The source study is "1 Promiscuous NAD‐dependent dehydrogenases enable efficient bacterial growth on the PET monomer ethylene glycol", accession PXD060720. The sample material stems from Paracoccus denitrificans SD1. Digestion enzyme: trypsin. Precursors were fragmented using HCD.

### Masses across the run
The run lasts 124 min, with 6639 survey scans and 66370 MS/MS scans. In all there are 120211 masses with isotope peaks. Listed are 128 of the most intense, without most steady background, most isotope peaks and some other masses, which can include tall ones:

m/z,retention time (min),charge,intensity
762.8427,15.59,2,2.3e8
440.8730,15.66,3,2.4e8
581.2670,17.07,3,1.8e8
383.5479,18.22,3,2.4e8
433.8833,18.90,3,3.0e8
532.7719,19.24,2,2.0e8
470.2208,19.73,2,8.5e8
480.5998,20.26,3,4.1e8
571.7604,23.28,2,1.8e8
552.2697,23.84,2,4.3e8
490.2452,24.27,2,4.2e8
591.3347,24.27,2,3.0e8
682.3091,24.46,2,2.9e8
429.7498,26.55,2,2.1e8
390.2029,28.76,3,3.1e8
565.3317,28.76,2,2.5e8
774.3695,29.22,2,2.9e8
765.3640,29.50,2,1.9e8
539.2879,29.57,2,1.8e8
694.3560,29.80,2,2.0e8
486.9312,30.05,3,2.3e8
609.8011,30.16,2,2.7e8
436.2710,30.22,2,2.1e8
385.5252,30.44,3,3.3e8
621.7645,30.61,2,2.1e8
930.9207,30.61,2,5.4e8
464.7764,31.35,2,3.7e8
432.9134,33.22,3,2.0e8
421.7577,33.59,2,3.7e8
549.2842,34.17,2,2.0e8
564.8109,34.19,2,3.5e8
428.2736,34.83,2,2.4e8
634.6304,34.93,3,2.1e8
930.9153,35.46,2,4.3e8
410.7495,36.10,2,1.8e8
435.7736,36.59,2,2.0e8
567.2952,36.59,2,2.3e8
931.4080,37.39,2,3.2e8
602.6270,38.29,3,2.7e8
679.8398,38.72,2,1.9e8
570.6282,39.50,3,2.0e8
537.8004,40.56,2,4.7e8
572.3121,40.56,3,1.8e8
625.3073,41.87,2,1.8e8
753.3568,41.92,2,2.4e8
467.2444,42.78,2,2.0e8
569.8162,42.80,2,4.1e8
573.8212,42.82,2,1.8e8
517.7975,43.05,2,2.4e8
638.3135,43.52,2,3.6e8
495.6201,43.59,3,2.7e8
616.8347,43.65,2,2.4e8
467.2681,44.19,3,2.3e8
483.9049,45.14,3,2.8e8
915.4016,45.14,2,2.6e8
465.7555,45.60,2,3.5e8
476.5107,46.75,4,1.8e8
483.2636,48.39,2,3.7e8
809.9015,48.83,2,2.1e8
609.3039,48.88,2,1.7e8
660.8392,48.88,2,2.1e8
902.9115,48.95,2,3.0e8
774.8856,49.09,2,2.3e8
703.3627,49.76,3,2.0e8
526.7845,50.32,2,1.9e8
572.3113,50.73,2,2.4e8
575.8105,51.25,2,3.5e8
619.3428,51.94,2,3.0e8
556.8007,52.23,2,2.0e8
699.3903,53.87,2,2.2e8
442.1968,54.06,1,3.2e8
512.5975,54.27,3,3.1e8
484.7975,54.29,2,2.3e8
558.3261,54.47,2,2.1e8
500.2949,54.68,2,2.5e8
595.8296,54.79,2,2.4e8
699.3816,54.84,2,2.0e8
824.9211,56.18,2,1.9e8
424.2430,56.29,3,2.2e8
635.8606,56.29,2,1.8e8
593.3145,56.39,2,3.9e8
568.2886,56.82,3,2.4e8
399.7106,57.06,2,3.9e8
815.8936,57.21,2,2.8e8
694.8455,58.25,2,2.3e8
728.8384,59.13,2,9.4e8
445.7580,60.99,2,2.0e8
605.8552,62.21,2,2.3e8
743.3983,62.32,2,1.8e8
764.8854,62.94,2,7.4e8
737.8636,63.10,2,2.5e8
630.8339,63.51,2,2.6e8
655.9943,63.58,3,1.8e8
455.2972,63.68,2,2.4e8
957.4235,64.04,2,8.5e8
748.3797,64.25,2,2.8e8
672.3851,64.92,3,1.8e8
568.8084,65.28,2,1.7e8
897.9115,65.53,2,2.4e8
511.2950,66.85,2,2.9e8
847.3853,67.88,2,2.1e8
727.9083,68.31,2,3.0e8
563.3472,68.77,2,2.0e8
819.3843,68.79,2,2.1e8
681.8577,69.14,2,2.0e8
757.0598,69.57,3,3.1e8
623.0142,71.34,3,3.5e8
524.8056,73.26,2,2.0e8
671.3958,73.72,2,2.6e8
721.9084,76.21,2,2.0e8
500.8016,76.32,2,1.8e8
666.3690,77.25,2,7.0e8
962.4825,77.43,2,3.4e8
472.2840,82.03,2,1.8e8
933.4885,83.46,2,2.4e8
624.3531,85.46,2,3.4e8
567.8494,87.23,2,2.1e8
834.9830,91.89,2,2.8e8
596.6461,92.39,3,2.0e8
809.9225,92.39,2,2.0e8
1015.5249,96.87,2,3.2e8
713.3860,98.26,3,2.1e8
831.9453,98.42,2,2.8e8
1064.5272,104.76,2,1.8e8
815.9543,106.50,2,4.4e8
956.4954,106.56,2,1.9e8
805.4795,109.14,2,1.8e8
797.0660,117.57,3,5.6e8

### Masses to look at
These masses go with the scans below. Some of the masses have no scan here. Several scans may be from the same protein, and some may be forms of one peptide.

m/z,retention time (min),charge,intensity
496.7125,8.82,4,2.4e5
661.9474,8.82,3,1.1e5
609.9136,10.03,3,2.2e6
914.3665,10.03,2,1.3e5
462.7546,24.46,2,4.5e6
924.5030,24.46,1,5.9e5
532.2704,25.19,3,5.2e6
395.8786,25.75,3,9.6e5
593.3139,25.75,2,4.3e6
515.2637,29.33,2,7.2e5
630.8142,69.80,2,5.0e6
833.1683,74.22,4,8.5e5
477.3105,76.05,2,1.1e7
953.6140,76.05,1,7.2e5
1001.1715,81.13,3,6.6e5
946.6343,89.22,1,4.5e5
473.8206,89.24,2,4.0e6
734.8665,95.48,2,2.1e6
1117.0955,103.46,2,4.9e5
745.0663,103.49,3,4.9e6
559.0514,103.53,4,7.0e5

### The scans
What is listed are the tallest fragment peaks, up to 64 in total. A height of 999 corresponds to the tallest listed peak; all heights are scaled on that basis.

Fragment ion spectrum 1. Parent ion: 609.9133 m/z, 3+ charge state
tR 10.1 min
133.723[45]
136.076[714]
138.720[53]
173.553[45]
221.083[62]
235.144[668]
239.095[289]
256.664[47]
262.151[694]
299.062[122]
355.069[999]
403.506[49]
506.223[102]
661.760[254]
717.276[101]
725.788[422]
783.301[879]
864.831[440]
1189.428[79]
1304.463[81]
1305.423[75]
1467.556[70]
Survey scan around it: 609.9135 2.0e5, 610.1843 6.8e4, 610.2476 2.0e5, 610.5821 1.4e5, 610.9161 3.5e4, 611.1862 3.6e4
Marked peaks: 262.15 = y2+, 725.79 = y12++, 783.30 = y13++, 864.83 = y14++, 506.22 = b4+, 661.76 = b11++, 717.28 = b12-H2O++, 235.14 = a2+, 136.08 = Imm-Y
Top hit: VYDQGRDDEEDEDSR - 90%

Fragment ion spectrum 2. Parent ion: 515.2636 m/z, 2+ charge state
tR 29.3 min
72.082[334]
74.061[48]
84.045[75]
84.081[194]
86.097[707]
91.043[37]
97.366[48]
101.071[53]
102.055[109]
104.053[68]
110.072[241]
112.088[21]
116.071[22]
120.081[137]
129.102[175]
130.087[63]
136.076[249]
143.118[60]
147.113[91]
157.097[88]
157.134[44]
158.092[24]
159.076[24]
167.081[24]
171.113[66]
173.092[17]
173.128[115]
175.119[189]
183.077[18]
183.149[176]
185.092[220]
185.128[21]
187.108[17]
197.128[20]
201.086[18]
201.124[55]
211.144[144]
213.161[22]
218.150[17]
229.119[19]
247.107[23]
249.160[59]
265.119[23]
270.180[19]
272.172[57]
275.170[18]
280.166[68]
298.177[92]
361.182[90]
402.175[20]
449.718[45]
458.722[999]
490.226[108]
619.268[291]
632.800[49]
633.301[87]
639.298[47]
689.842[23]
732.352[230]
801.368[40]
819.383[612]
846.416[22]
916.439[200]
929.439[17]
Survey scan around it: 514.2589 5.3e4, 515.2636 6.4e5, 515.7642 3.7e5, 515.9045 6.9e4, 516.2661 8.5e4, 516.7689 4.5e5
Marked peaks: 175.12 = y1+, 361.18 = y3+, 490.23 = y4+, 619.27 = y5+, 732.35 = y6+, 819.38 = y7+, 916.44 = y8+, 458.72 = y8++, 211.14 = b2+, 298.18 = b3+, 158.09 = y1-NH3+, 801.37 = y7-H2O+, 449.72 = y8-H2O++, 280.17 = b3-H2O+, 183.15 = a2+, 270.18 = a3+, 157.10 = int(PS-CO), 167.08 = int(PS-H2O), 173.13 = int(SI-CO), 185.09 = int(PS), 201.12 = int(SI), 84.05 = Imm-E-H2O, 86.10 = Imm-L/I, 102.06 = Imm-E, 112.09 = Imm-R-NH3
Top hit: LPSIEEGER - 99%

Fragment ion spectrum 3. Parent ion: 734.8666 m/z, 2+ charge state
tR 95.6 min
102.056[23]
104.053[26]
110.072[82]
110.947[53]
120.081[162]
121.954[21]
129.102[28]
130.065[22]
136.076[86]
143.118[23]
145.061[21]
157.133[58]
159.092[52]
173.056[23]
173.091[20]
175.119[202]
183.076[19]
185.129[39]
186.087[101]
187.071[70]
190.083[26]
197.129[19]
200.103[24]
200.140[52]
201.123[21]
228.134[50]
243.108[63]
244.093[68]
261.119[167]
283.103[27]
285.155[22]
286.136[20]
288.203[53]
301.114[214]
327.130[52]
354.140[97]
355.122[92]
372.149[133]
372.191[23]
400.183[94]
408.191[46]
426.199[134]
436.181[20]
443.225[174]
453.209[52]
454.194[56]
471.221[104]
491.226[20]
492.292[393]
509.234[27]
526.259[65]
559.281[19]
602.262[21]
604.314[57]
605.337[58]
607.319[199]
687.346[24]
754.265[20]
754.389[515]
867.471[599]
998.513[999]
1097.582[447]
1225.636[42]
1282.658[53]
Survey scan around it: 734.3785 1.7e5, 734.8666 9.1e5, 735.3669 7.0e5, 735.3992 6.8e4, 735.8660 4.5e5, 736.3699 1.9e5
Marked peaks: 175.12 = y1+, 288.20 = y2+, 492.29 = y4+, 607.32 = y5+, 754.39 = y6+, 867.47 = y7+, 998.51 = y8+, 1097.58 = y9+, 1225.64 = y10+, 1282.66 = y11+, 187.07 = b2+, 244.09 = b3+, 372.15 = b4+, 471.22 = b5+, 602.26 = b6+, 604.31 = y10-H2O++, 354.14 = b4-H2O+, 355.12 = b4-NH3+, 453.21 = b5-H2O+, 454.19 = b5-NH3+, 443.23 = a5+, 145.06 = int(N[+0.9840]G-CO), 173.06 = int(N[+0.9840]G), 186.09 = int(GQ), 200.14 = int(QV-CO), 228.13 = int(QV), 285.16 = int(GQV), 301.11 = int(N[+0.9840]GQ), 400.18 = int(N[+0.9840]GQV), 104.05 = Imm-M, 120.08 = Imm-F
Top hit: AN[+0.9840]GQVMLFDGFLR - 98%

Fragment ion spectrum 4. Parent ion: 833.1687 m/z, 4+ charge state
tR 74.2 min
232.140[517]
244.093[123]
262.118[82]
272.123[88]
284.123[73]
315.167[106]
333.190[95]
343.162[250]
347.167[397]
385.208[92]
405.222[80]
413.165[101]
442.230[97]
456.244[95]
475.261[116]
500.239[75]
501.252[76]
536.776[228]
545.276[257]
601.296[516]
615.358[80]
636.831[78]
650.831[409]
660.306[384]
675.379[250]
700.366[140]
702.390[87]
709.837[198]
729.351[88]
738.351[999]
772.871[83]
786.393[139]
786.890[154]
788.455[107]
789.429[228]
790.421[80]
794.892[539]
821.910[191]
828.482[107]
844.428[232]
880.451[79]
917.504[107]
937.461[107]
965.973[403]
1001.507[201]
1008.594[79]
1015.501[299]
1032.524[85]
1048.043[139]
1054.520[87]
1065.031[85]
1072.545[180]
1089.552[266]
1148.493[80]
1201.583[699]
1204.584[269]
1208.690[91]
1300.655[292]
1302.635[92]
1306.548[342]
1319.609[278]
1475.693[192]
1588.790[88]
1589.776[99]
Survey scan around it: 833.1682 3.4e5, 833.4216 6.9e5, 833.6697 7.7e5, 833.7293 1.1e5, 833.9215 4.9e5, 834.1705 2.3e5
Marked peaks: 232.14 = y2+, 347.17 = y3+, 475.26 = y4+, 675.38 = y6+, 788.46 = y7+, 917.50 = y8+, 1032.52 = y9+, 1089.55 = y10+, 545.28 = y10++, 405.22 = b3+, 615.36 = b5+, 702.39 = b6+, 789.43 = b7+, 1001.51 = b9+, 501.25 = b9++, 1072.55 = b10+, 536.78 = b10++, 1201.58 = b11+, 601.30 = b11++, 1300.66 = b12+, 650.83 = b12++, 700.37 = b13++, 786.39 = b15++, 821.91 = b16++, 1015.50 = y9-NH3+, 729.35 = y14-NH3++, 1054.52 = b10-H2O+, 244.09 = int(GDA), 272.12 = int(SSP), 284.12 = int(PDA), 343.16 = int(VGDA), 385.21 = int(PISS), 413.17 = int(PDAE), 786.89 = b15++ M+1
Top hit: FTRPISSPDAEVVGDAVLGVDNGDEISLKN[+0.9840]GR at M+1 - 90%

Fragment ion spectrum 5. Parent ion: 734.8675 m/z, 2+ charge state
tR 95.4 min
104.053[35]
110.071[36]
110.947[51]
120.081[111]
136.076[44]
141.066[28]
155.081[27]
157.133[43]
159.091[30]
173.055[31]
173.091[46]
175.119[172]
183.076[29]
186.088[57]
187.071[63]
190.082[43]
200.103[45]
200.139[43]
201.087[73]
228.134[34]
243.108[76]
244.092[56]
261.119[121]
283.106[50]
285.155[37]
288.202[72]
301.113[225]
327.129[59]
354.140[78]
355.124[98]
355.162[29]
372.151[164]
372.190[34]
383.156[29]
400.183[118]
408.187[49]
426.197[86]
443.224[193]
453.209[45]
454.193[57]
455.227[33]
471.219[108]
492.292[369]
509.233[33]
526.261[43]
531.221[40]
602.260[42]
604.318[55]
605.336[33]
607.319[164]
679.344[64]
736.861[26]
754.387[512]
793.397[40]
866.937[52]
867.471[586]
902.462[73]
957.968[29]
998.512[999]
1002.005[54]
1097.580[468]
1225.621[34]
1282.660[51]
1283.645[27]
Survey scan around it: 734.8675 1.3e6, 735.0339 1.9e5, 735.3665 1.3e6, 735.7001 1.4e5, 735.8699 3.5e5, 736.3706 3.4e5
The same precursor as scan 3 and at about the same time. The peaks in common include that scan's y2+, y4+, y5+, y6+, y7+, y8+, y9+ and y11+.
Marked peaks: 175.12 = y1+, 288.20 = y2+, 492.29 = y4+, 607.32 = y5+, 754.39 = y6+, 867.47 = y7+, 998.51 = y8+, 1097.58 = y9+, 1282.66 = y11+, 187.07 = b2+, 244.09 = b3+, 372.15 = b4+, 471.22 = b5+, 602.26 = b6+, 604.32 = y10-H2O++, 354.14 = b4-H2O+, 355.12 = b4-NH3+, 453.21 = b5-H2O+, 454.19 = b5-NH3+, 443.22 = a5+, 173.06 = int(N[+0.9840]G), 186.09 = int(GQ), 200.14 = int(QV-CO), 228.13 = int(QV), 285.16 = int(GQV), 301.11 = int(N[+0.9840]GQ), 400.18 = int(N[+0.9840]GQV), 104.05 = Imm-M, 120.08 = Imm-F
Top hit: AN[+0.9840]GQVMLFDGFLR - 98%

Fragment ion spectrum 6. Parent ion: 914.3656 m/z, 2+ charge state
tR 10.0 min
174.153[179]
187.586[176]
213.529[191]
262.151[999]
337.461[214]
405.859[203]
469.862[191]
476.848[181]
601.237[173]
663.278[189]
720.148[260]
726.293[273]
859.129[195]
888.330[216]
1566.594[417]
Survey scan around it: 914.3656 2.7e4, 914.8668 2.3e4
Marked peaks: 262.15 = y2+, 726.29 = b12++, 1566.59 = b13+
Top hit: VYDQGRDDEEDEDSR - 60%

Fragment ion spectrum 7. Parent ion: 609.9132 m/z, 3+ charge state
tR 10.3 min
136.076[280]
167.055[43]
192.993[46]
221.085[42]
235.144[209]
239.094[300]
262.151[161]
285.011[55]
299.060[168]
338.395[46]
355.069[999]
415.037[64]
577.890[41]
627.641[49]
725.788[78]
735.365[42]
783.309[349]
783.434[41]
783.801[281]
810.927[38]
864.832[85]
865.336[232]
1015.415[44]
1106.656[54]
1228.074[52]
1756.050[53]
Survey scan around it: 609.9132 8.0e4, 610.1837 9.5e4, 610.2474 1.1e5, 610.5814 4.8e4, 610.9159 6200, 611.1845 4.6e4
The same precursor as scan 1 and at about the same time. The peaks in common include that scan's y2+, y12++ and y14++.
Marked peaks: 262.15 = y2+, 725.79 = y12++, 864.83 = y14++, 783.80 = b13++, 235.14 = a2+, 136.08 = Imm-Y
Top hit: VYDQGRDDEEDEDSR - 90%

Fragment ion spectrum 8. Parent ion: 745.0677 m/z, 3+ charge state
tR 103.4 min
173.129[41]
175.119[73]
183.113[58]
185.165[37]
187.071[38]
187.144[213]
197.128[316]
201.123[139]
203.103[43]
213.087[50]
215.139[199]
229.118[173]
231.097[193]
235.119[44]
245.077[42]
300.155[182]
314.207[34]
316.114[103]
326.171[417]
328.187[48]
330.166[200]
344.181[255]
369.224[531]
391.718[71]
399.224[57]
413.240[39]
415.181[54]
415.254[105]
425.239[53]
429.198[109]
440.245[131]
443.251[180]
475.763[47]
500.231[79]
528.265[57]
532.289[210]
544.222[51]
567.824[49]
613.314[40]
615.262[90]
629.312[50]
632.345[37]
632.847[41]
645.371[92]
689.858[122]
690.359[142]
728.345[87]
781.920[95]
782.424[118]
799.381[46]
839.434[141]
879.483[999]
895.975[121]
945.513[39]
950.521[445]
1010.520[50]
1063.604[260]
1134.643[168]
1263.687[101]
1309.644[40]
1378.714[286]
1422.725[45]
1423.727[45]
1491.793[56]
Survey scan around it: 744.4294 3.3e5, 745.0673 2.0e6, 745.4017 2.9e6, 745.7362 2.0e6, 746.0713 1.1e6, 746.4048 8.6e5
Marked peaks: 175.12 = y1+, 369.22 = y3+, 532.29 = y4+, 645.37 = y5+, 782.42 = y6+, 391.72 = y6++, 879.48 = y7+, 440.25 = y7++, 950.52 = y8+, 475.76 = y8++, 1063.60 = y9+, 1134.64 = y10+, 567.82 = y10++, 1263.69 = y11+, 632.35 = y11++, 1378.71 = y12+, 689.86 = y12++, 1491.79 = y13+, 781.92 = y14++, 839.43 = y15++, 895.98 = y16++, 945.51 = y17++, 215.14 = b2+, 344.18 = b3+, 443.25 = b4+, 197.13 = b2-H2O+, 326.17 = b3-H2O+, 425.24 = b4-H2O+, 187.14 = a2+, 415.25 = a4+, 187.07 = int(DA), 201.12 = int(EV-CO), 203.10 = int(TE-CO), 213.09 = int(TE-H2O), 229.12 = int(EV), 231.10 = int(TE), 235.12 = int(PH), 245.08 = int(DE), 300.16 = int(LDA), 316.11 = int(DEA), 328.19 = int(VLD), 330.17 = int(TEV), 399.22 = int(VLDA), 413.24 = int(LDAI), 415.18 = int(DAID), 429.20 = int(AIDE), 632.85 = y11++ M+1, 690.36 = y12++ M+1
Top hit: ITEVLDAIDEALAPHLYPPR - 99%

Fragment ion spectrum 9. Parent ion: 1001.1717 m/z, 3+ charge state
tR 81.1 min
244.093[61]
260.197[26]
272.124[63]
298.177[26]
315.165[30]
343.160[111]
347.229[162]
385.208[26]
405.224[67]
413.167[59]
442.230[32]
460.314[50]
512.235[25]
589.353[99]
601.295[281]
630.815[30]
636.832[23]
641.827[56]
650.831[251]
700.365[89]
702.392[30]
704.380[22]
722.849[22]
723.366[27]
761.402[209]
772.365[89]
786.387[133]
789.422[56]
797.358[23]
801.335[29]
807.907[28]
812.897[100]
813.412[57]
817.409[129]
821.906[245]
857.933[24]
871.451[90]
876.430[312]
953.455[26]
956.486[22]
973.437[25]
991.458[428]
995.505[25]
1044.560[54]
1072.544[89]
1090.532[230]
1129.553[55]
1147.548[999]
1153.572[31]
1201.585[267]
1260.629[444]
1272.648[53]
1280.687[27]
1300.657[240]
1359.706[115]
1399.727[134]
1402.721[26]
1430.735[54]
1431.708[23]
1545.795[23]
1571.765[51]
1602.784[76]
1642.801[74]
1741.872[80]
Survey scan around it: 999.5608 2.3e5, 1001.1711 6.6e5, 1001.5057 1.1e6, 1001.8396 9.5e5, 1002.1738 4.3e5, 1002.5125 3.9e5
Marked peaks: 260.20 = y2+, 347.23 = y3+, 460.31 = y4+, 589.35 = y5+, 704.38 = y6+, 761.40 = y7+, 876.43 = y8+, 991.46 = y9+, 1090.53 = y10+, 1147.55 = y11+, 1260.63 = y12+, 630.82 = y12++, 1359.71 = y13+, 1430.74 = y14+, 1602.78 = y16+, 405.22 = b3+, 702.39 = b6+, 789.42 = b7+, 1072.54 = b10+, 1201.59 = b11+, 601.30 = b11++, 1300.66 = b12+, 650.83 = b12++, 1399.73 = b13+, 700.37 = b13++, 1571.77 = b15+, 786.39 = b15++, 1642.80 = b16+, 821.91 = b16++, 1741.87 = b17+, 871.45 = b17++, 956.49 = b19++, 973.44 = y9-H2O+, 641.83 = b12-H2O++, 812.90 = b16-H2O++, 995.51 = p-NH3+++, 244.09 = int(GDA), 272.12 = int(SSP), 298.18 = int(PIS), 343.16 = int(VGDA), 385.21 = int(PISS), 413.17 = int(PDAE), 512.24 = int(PDAEV)
Top hit: FTRPISSPDAEVVGDAVLGVDN[+0.9840]GDEISLK - 99%

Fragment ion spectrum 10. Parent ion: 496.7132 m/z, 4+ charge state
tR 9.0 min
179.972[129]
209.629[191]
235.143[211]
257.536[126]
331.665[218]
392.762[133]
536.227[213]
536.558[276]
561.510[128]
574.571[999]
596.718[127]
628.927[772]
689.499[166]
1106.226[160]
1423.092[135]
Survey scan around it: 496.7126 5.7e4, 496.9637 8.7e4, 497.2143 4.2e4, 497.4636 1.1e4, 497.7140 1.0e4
Marked peaks: 209.63 = y3++, 331.67 = y5++, 536.23 = y13+++, 574.57 = y14+++, 628.93 = y15+++, 235.14 = a2+, 536.56 = y13+++ M+1
Top hit: VYDQGRDDEEDEDSRR - 90%

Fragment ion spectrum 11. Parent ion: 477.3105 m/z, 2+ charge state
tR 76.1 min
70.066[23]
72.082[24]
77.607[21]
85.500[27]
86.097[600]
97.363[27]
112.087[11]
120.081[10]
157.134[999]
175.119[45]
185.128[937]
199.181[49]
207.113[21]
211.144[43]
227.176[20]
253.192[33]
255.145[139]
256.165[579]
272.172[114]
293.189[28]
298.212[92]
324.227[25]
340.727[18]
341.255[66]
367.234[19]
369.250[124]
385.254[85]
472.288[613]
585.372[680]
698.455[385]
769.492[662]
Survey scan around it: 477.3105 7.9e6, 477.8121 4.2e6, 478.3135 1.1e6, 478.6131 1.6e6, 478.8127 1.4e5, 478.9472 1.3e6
Marked peaks: 175.12 = y1+, 272.17 = y2+, 385.25 = y3+, 472.29 = y4+, 585.37 = y5+, 293.19 = y5++, 698.46 = y6+, 769.49 = y7+, 185.13 = b2+, 256.17 = b3+, 369.25 = b4+, 255.15 = y2-NH3+, 340.73 = y6-H2O++, 157.13 = a2+, 341.26 = a4+, 199.18 = int(LL-CO), 211.14 = int(LP), 227.18 = int(LL), 298.21 = int(LAL), 70.07 = Imm-P, 86.10 = Imm-L/I, 112.09 = Imm-R-NH3
Top hit: ALALLSLPR - 99%

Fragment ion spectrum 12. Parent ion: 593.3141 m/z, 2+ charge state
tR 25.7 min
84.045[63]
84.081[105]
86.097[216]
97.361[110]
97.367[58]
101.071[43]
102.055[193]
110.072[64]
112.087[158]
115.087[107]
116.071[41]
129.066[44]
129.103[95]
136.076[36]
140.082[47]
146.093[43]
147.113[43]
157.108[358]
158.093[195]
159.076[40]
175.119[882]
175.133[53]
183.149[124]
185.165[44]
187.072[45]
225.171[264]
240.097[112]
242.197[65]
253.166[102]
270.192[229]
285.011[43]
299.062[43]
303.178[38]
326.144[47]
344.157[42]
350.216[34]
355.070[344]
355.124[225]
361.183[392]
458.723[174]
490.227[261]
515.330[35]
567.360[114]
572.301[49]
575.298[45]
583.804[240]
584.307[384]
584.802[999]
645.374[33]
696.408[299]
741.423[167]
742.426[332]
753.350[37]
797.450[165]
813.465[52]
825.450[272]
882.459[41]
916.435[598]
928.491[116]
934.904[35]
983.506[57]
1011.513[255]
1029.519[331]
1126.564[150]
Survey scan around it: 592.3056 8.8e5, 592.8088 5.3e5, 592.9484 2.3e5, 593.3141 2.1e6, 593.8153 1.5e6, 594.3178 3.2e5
Against scan 2, this peptide measures about 156.10 Da heavier. Shared peaks include scan 2's y1+, y3+, y4+, y8+ and y8++.
Marked peaks: 175.12 = y1+, 361.18 = y3+, 490.23 = y4+, 916.44 = y8+, 458.72 = y8++, 1029.52 = y9+, 270.19 = b2+, 567.36 = b5+, 696.41 = b6+, 825.45 = b7+, 882.46 = b8+, 1011.51 = b9+, 157.11 = y1-H2O+, 158.09 = y1-NH3+, 344.16 = y3-NH3+, 253.17 = b2-NH3+, 350.22 = b3-NH3+, 242.20 = a2+, 797.45 = a7+, 584.31 = p-H2O++, 584.80 = p-NH3++, 159.08 = int(EG-CO), 187.07 = int(EG), 84.05 = Imm-E-H2O, 86.10 = Imm-L/I, 102.06 = Imm-E, 112.09 = Imm-R-NH3
Top hit: RLPSIEEGER - 99%

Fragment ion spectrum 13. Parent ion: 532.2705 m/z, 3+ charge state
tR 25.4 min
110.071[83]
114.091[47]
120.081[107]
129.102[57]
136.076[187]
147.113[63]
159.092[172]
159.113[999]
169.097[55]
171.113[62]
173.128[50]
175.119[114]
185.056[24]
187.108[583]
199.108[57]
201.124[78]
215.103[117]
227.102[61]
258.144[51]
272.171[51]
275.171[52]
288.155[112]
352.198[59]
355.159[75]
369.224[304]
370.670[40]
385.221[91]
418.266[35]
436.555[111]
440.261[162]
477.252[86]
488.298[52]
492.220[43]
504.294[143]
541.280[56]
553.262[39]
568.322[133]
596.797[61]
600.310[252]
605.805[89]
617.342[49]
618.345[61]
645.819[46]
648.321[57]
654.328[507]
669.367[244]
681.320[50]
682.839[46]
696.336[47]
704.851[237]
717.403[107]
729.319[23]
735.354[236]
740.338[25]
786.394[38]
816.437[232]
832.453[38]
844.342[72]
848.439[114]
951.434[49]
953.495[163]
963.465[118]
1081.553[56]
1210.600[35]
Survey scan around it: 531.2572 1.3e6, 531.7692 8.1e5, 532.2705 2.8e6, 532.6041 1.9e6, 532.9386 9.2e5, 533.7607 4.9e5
Marked peaks: 175.12 = y1+, 272.17 = y2+, 369.22 = y3+, 440.26 = y4+, 568.32 = y5+, 669.37 = y6+, 816.44 = y7+, 953.50 = y8+, 477.25 = y8++, 1081.55 = y9+, 541.28 = y9++, 1210.60 = y10+, 605.81 = y10++, 654.33 = y11++, 436.56 = y11+++, 704.85 = y12++, 187.11 = b2+, 288.16 = b3+, 352.20 = y3-NH3+, 596.80 = y10-H2O++, 645.82 = y11-NH3++, 696.34 = y12-NH3++, 169.10 = b2-H2O+, 159.11 = a2+, 171.11 = int(TP-CO), 173.13 = int(VT-CO), 199.11 = int(TP), 201.12 = int(VT), 227.10 = int(PE), 355.16 = int(PEQ), 492.22 = int(PEQH), 740.34 = int(PEQHFT), 110.07 = Imm-H, 120.08 = Imm-F
Top hit: SVTPEQHFTQAPPR - 99%

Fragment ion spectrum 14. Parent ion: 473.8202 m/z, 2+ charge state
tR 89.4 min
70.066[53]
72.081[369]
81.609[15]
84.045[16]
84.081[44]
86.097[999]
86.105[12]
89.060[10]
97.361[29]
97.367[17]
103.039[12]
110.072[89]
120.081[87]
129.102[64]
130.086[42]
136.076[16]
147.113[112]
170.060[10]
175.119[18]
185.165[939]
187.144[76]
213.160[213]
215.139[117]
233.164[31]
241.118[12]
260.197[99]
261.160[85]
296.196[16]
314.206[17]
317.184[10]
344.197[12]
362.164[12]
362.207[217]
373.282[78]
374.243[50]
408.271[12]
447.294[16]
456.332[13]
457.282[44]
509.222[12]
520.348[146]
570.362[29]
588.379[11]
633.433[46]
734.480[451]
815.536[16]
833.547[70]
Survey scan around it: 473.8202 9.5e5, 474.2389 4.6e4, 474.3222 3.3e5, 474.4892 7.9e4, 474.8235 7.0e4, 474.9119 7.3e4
Marked peaks: 147.11 = y1+, 260.20 = y2+, 373.28 = y3+, 520.35 = y4+, 633.43 = y5+, 734.48 = y6+, 833.55 = y7+, 213.16 = b2+, 314.21 = b3+, 129.10 = y1-H2O+, 130.09 = y1-NH3+, 815.54 = y7-H2O+, 408.27 = y7-H2O++, 296.20 = b3-H2O+, 185.17 = a2+, 187.14 = int(TI-CO), 215.14 = int(TI), 233.16 = int(IF-CO), 261.16 = int(IF), 344.20 = int(TIF-H2O), 362.21 = int(TIF), 374.24 = int(IFL), 72.08 = Imm-V, 84.08 = Imm-K-NH3, 86.10 = Imm-L/I, 120.08 = Imm-F
Top hit: LVTIFLLK - 99%

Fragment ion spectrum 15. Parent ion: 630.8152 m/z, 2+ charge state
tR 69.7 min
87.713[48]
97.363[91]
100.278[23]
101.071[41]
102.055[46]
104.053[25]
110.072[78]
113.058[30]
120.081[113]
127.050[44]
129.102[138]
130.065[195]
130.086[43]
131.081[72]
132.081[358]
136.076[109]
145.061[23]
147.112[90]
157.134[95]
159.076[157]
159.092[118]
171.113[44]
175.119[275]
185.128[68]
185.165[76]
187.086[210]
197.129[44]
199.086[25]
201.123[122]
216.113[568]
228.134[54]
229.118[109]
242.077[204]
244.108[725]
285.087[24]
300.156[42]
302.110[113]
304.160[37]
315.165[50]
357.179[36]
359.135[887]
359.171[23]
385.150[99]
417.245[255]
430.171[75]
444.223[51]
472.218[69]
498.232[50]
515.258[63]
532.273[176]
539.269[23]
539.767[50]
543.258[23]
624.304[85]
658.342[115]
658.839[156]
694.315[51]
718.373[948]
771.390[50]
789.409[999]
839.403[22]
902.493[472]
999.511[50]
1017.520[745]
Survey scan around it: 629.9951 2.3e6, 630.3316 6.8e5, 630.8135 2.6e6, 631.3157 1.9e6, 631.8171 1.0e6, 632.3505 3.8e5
Marked peaks: 175.12 = y1+, 304.16 = y2+, 417.25 = y3+, 532.27 = y4+, 718.37 = y6+, 789.41 = y7+, 902.49 = y8+, 1017.52 = y9+, 244.11 = b2+, 359.14 = b3+, 472.22 = b4+, 543.26 = b5+, 999.51 = y9-H2O+, 216.11 = a2+, 444.22 = a4+, 515.26 = a5+, 131.08 = int(AS-CO), 157.13 = int(LA-CO), 159.08 = int(AS), 185.13 = int(LA), 201.12 = int(DL-CO), 229.12 = int(DL), 300.16 = int(DLA), 102.06 = Imm-E, 159.09 = Imm-W
Top hit: GWDLASVDLER - 99%

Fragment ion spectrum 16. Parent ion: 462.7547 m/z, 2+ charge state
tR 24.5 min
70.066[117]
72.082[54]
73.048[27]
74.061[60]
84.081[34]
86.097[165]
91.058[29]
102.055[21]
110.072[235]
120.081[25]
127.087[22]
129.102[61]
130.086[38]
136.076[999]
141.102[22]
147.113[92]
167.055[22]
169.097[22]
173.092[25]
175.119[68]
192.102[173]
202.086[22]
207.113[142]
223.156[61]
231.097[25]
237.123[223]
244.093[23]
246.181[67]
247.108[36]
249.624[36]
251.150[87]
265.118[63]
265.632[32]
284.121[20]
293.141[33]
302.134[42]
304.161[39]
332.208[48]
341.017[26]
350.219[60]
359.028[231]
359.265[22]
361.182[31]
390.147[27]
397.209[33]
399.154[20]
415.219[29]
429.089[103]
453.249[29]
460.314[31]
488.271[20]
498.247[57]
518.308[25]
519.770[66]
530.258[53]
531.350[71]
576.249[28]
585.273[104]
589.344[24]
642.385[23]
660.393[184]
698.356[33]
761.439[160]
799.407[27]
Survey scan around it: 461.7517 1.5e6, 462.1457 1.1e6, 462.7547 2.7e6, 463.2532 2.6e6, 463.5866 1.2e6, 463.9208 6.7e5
Marked peaks: 147.11 = y1+, 246.18 = y2+, 359.27 = y3+, 460.31 = y4+, 531.35 = y5+, 660.39 = y6+, 761.44 = y7+, 265.12 = b2+, 129.10 = y1-H2O+, 130.09 = y1-NH3+, 642.39 = y6-H2O+, 247.11 = b2-H2O+, 237.12 = a2+, 173.09 = int(AT), 231.10 = int(TE), 284.12 = int(TEA-H2O), 302.13 = int(TEA), 415.22 = int(EATL), 72.08 = Imm-V, 74.06 = Imm-T, 84.08 = Imm-K-NH3, 86.10 = Imm-L/I, 102.06 = Imm-E, 136.08 = Imm-Y
Top hit: YTEATLVK - 99%

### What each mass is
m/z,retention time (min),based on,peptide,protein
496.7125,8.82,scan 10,VYDQGRDDEEDEDSRR,topA
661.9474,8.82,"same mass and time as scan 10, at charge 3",VYDQGRDDEEDEDSRR,topA
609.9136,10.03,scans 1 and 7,VYDQGRDDEEDEDSR,topA
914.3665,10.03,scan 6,VYDQGRDDEEDEDSR (uncertain),"topA, if the peptide is right"
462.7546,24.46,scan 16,YTEATLVK,topA
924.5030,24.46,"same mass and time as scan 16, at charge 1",YTEATLVK,topA
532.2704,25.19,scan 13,SVTPEQHFTQAPPR,topA
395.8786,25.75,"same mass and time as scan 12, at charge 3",RLPSIEEGER,topA
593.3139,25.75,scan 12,RLPSIEEGER,topA
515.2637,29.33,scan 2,LPSIEEGER,topA
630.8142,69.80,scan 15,GWDLASVDLER,topA
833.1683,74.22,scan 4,FTRPISSPDAEVVGDAVLGVDNGDEISLKN[+0.9840]GR at M+1,topA
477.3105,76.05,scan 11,ALALLSLPR,topA
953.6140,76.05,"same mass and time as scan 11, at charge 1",ALALLSLPR,topA
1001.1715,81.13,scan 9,FTRPISSPDAEVVGDAVLGVDN[+0.9840]GDEISLK,topA
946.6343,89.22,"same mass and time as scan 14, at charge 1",LVTIFLLK,topA
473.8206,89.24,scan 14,LVTIFLLK,topA
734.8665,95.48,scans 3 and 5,AN[+0.9840]GQVMLFDGFLR,topA
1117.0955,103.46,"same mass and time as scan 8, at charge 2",ITEVLDAIDEALAPHLYPPR,topA
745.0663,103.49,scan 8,ITEVLDAIDEALAPHLYPPR,topA
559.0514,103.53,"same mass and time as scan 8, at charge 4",ITEVLDAIDEALAPHLYPPR,topA

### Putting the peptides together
- Scans 1, 2, 3, 4, 5, 7, 8, 9, 10, 11, 12, 13, 14, 15 and 16: 13 peptides of DNA topoisomerase 1 (topA, A1AZS7). These scans cover residues 402-439, 444-465, 506-513, 564-583, 622-653 and 678-697 of its 851 residues. Scan 6 may belong here too.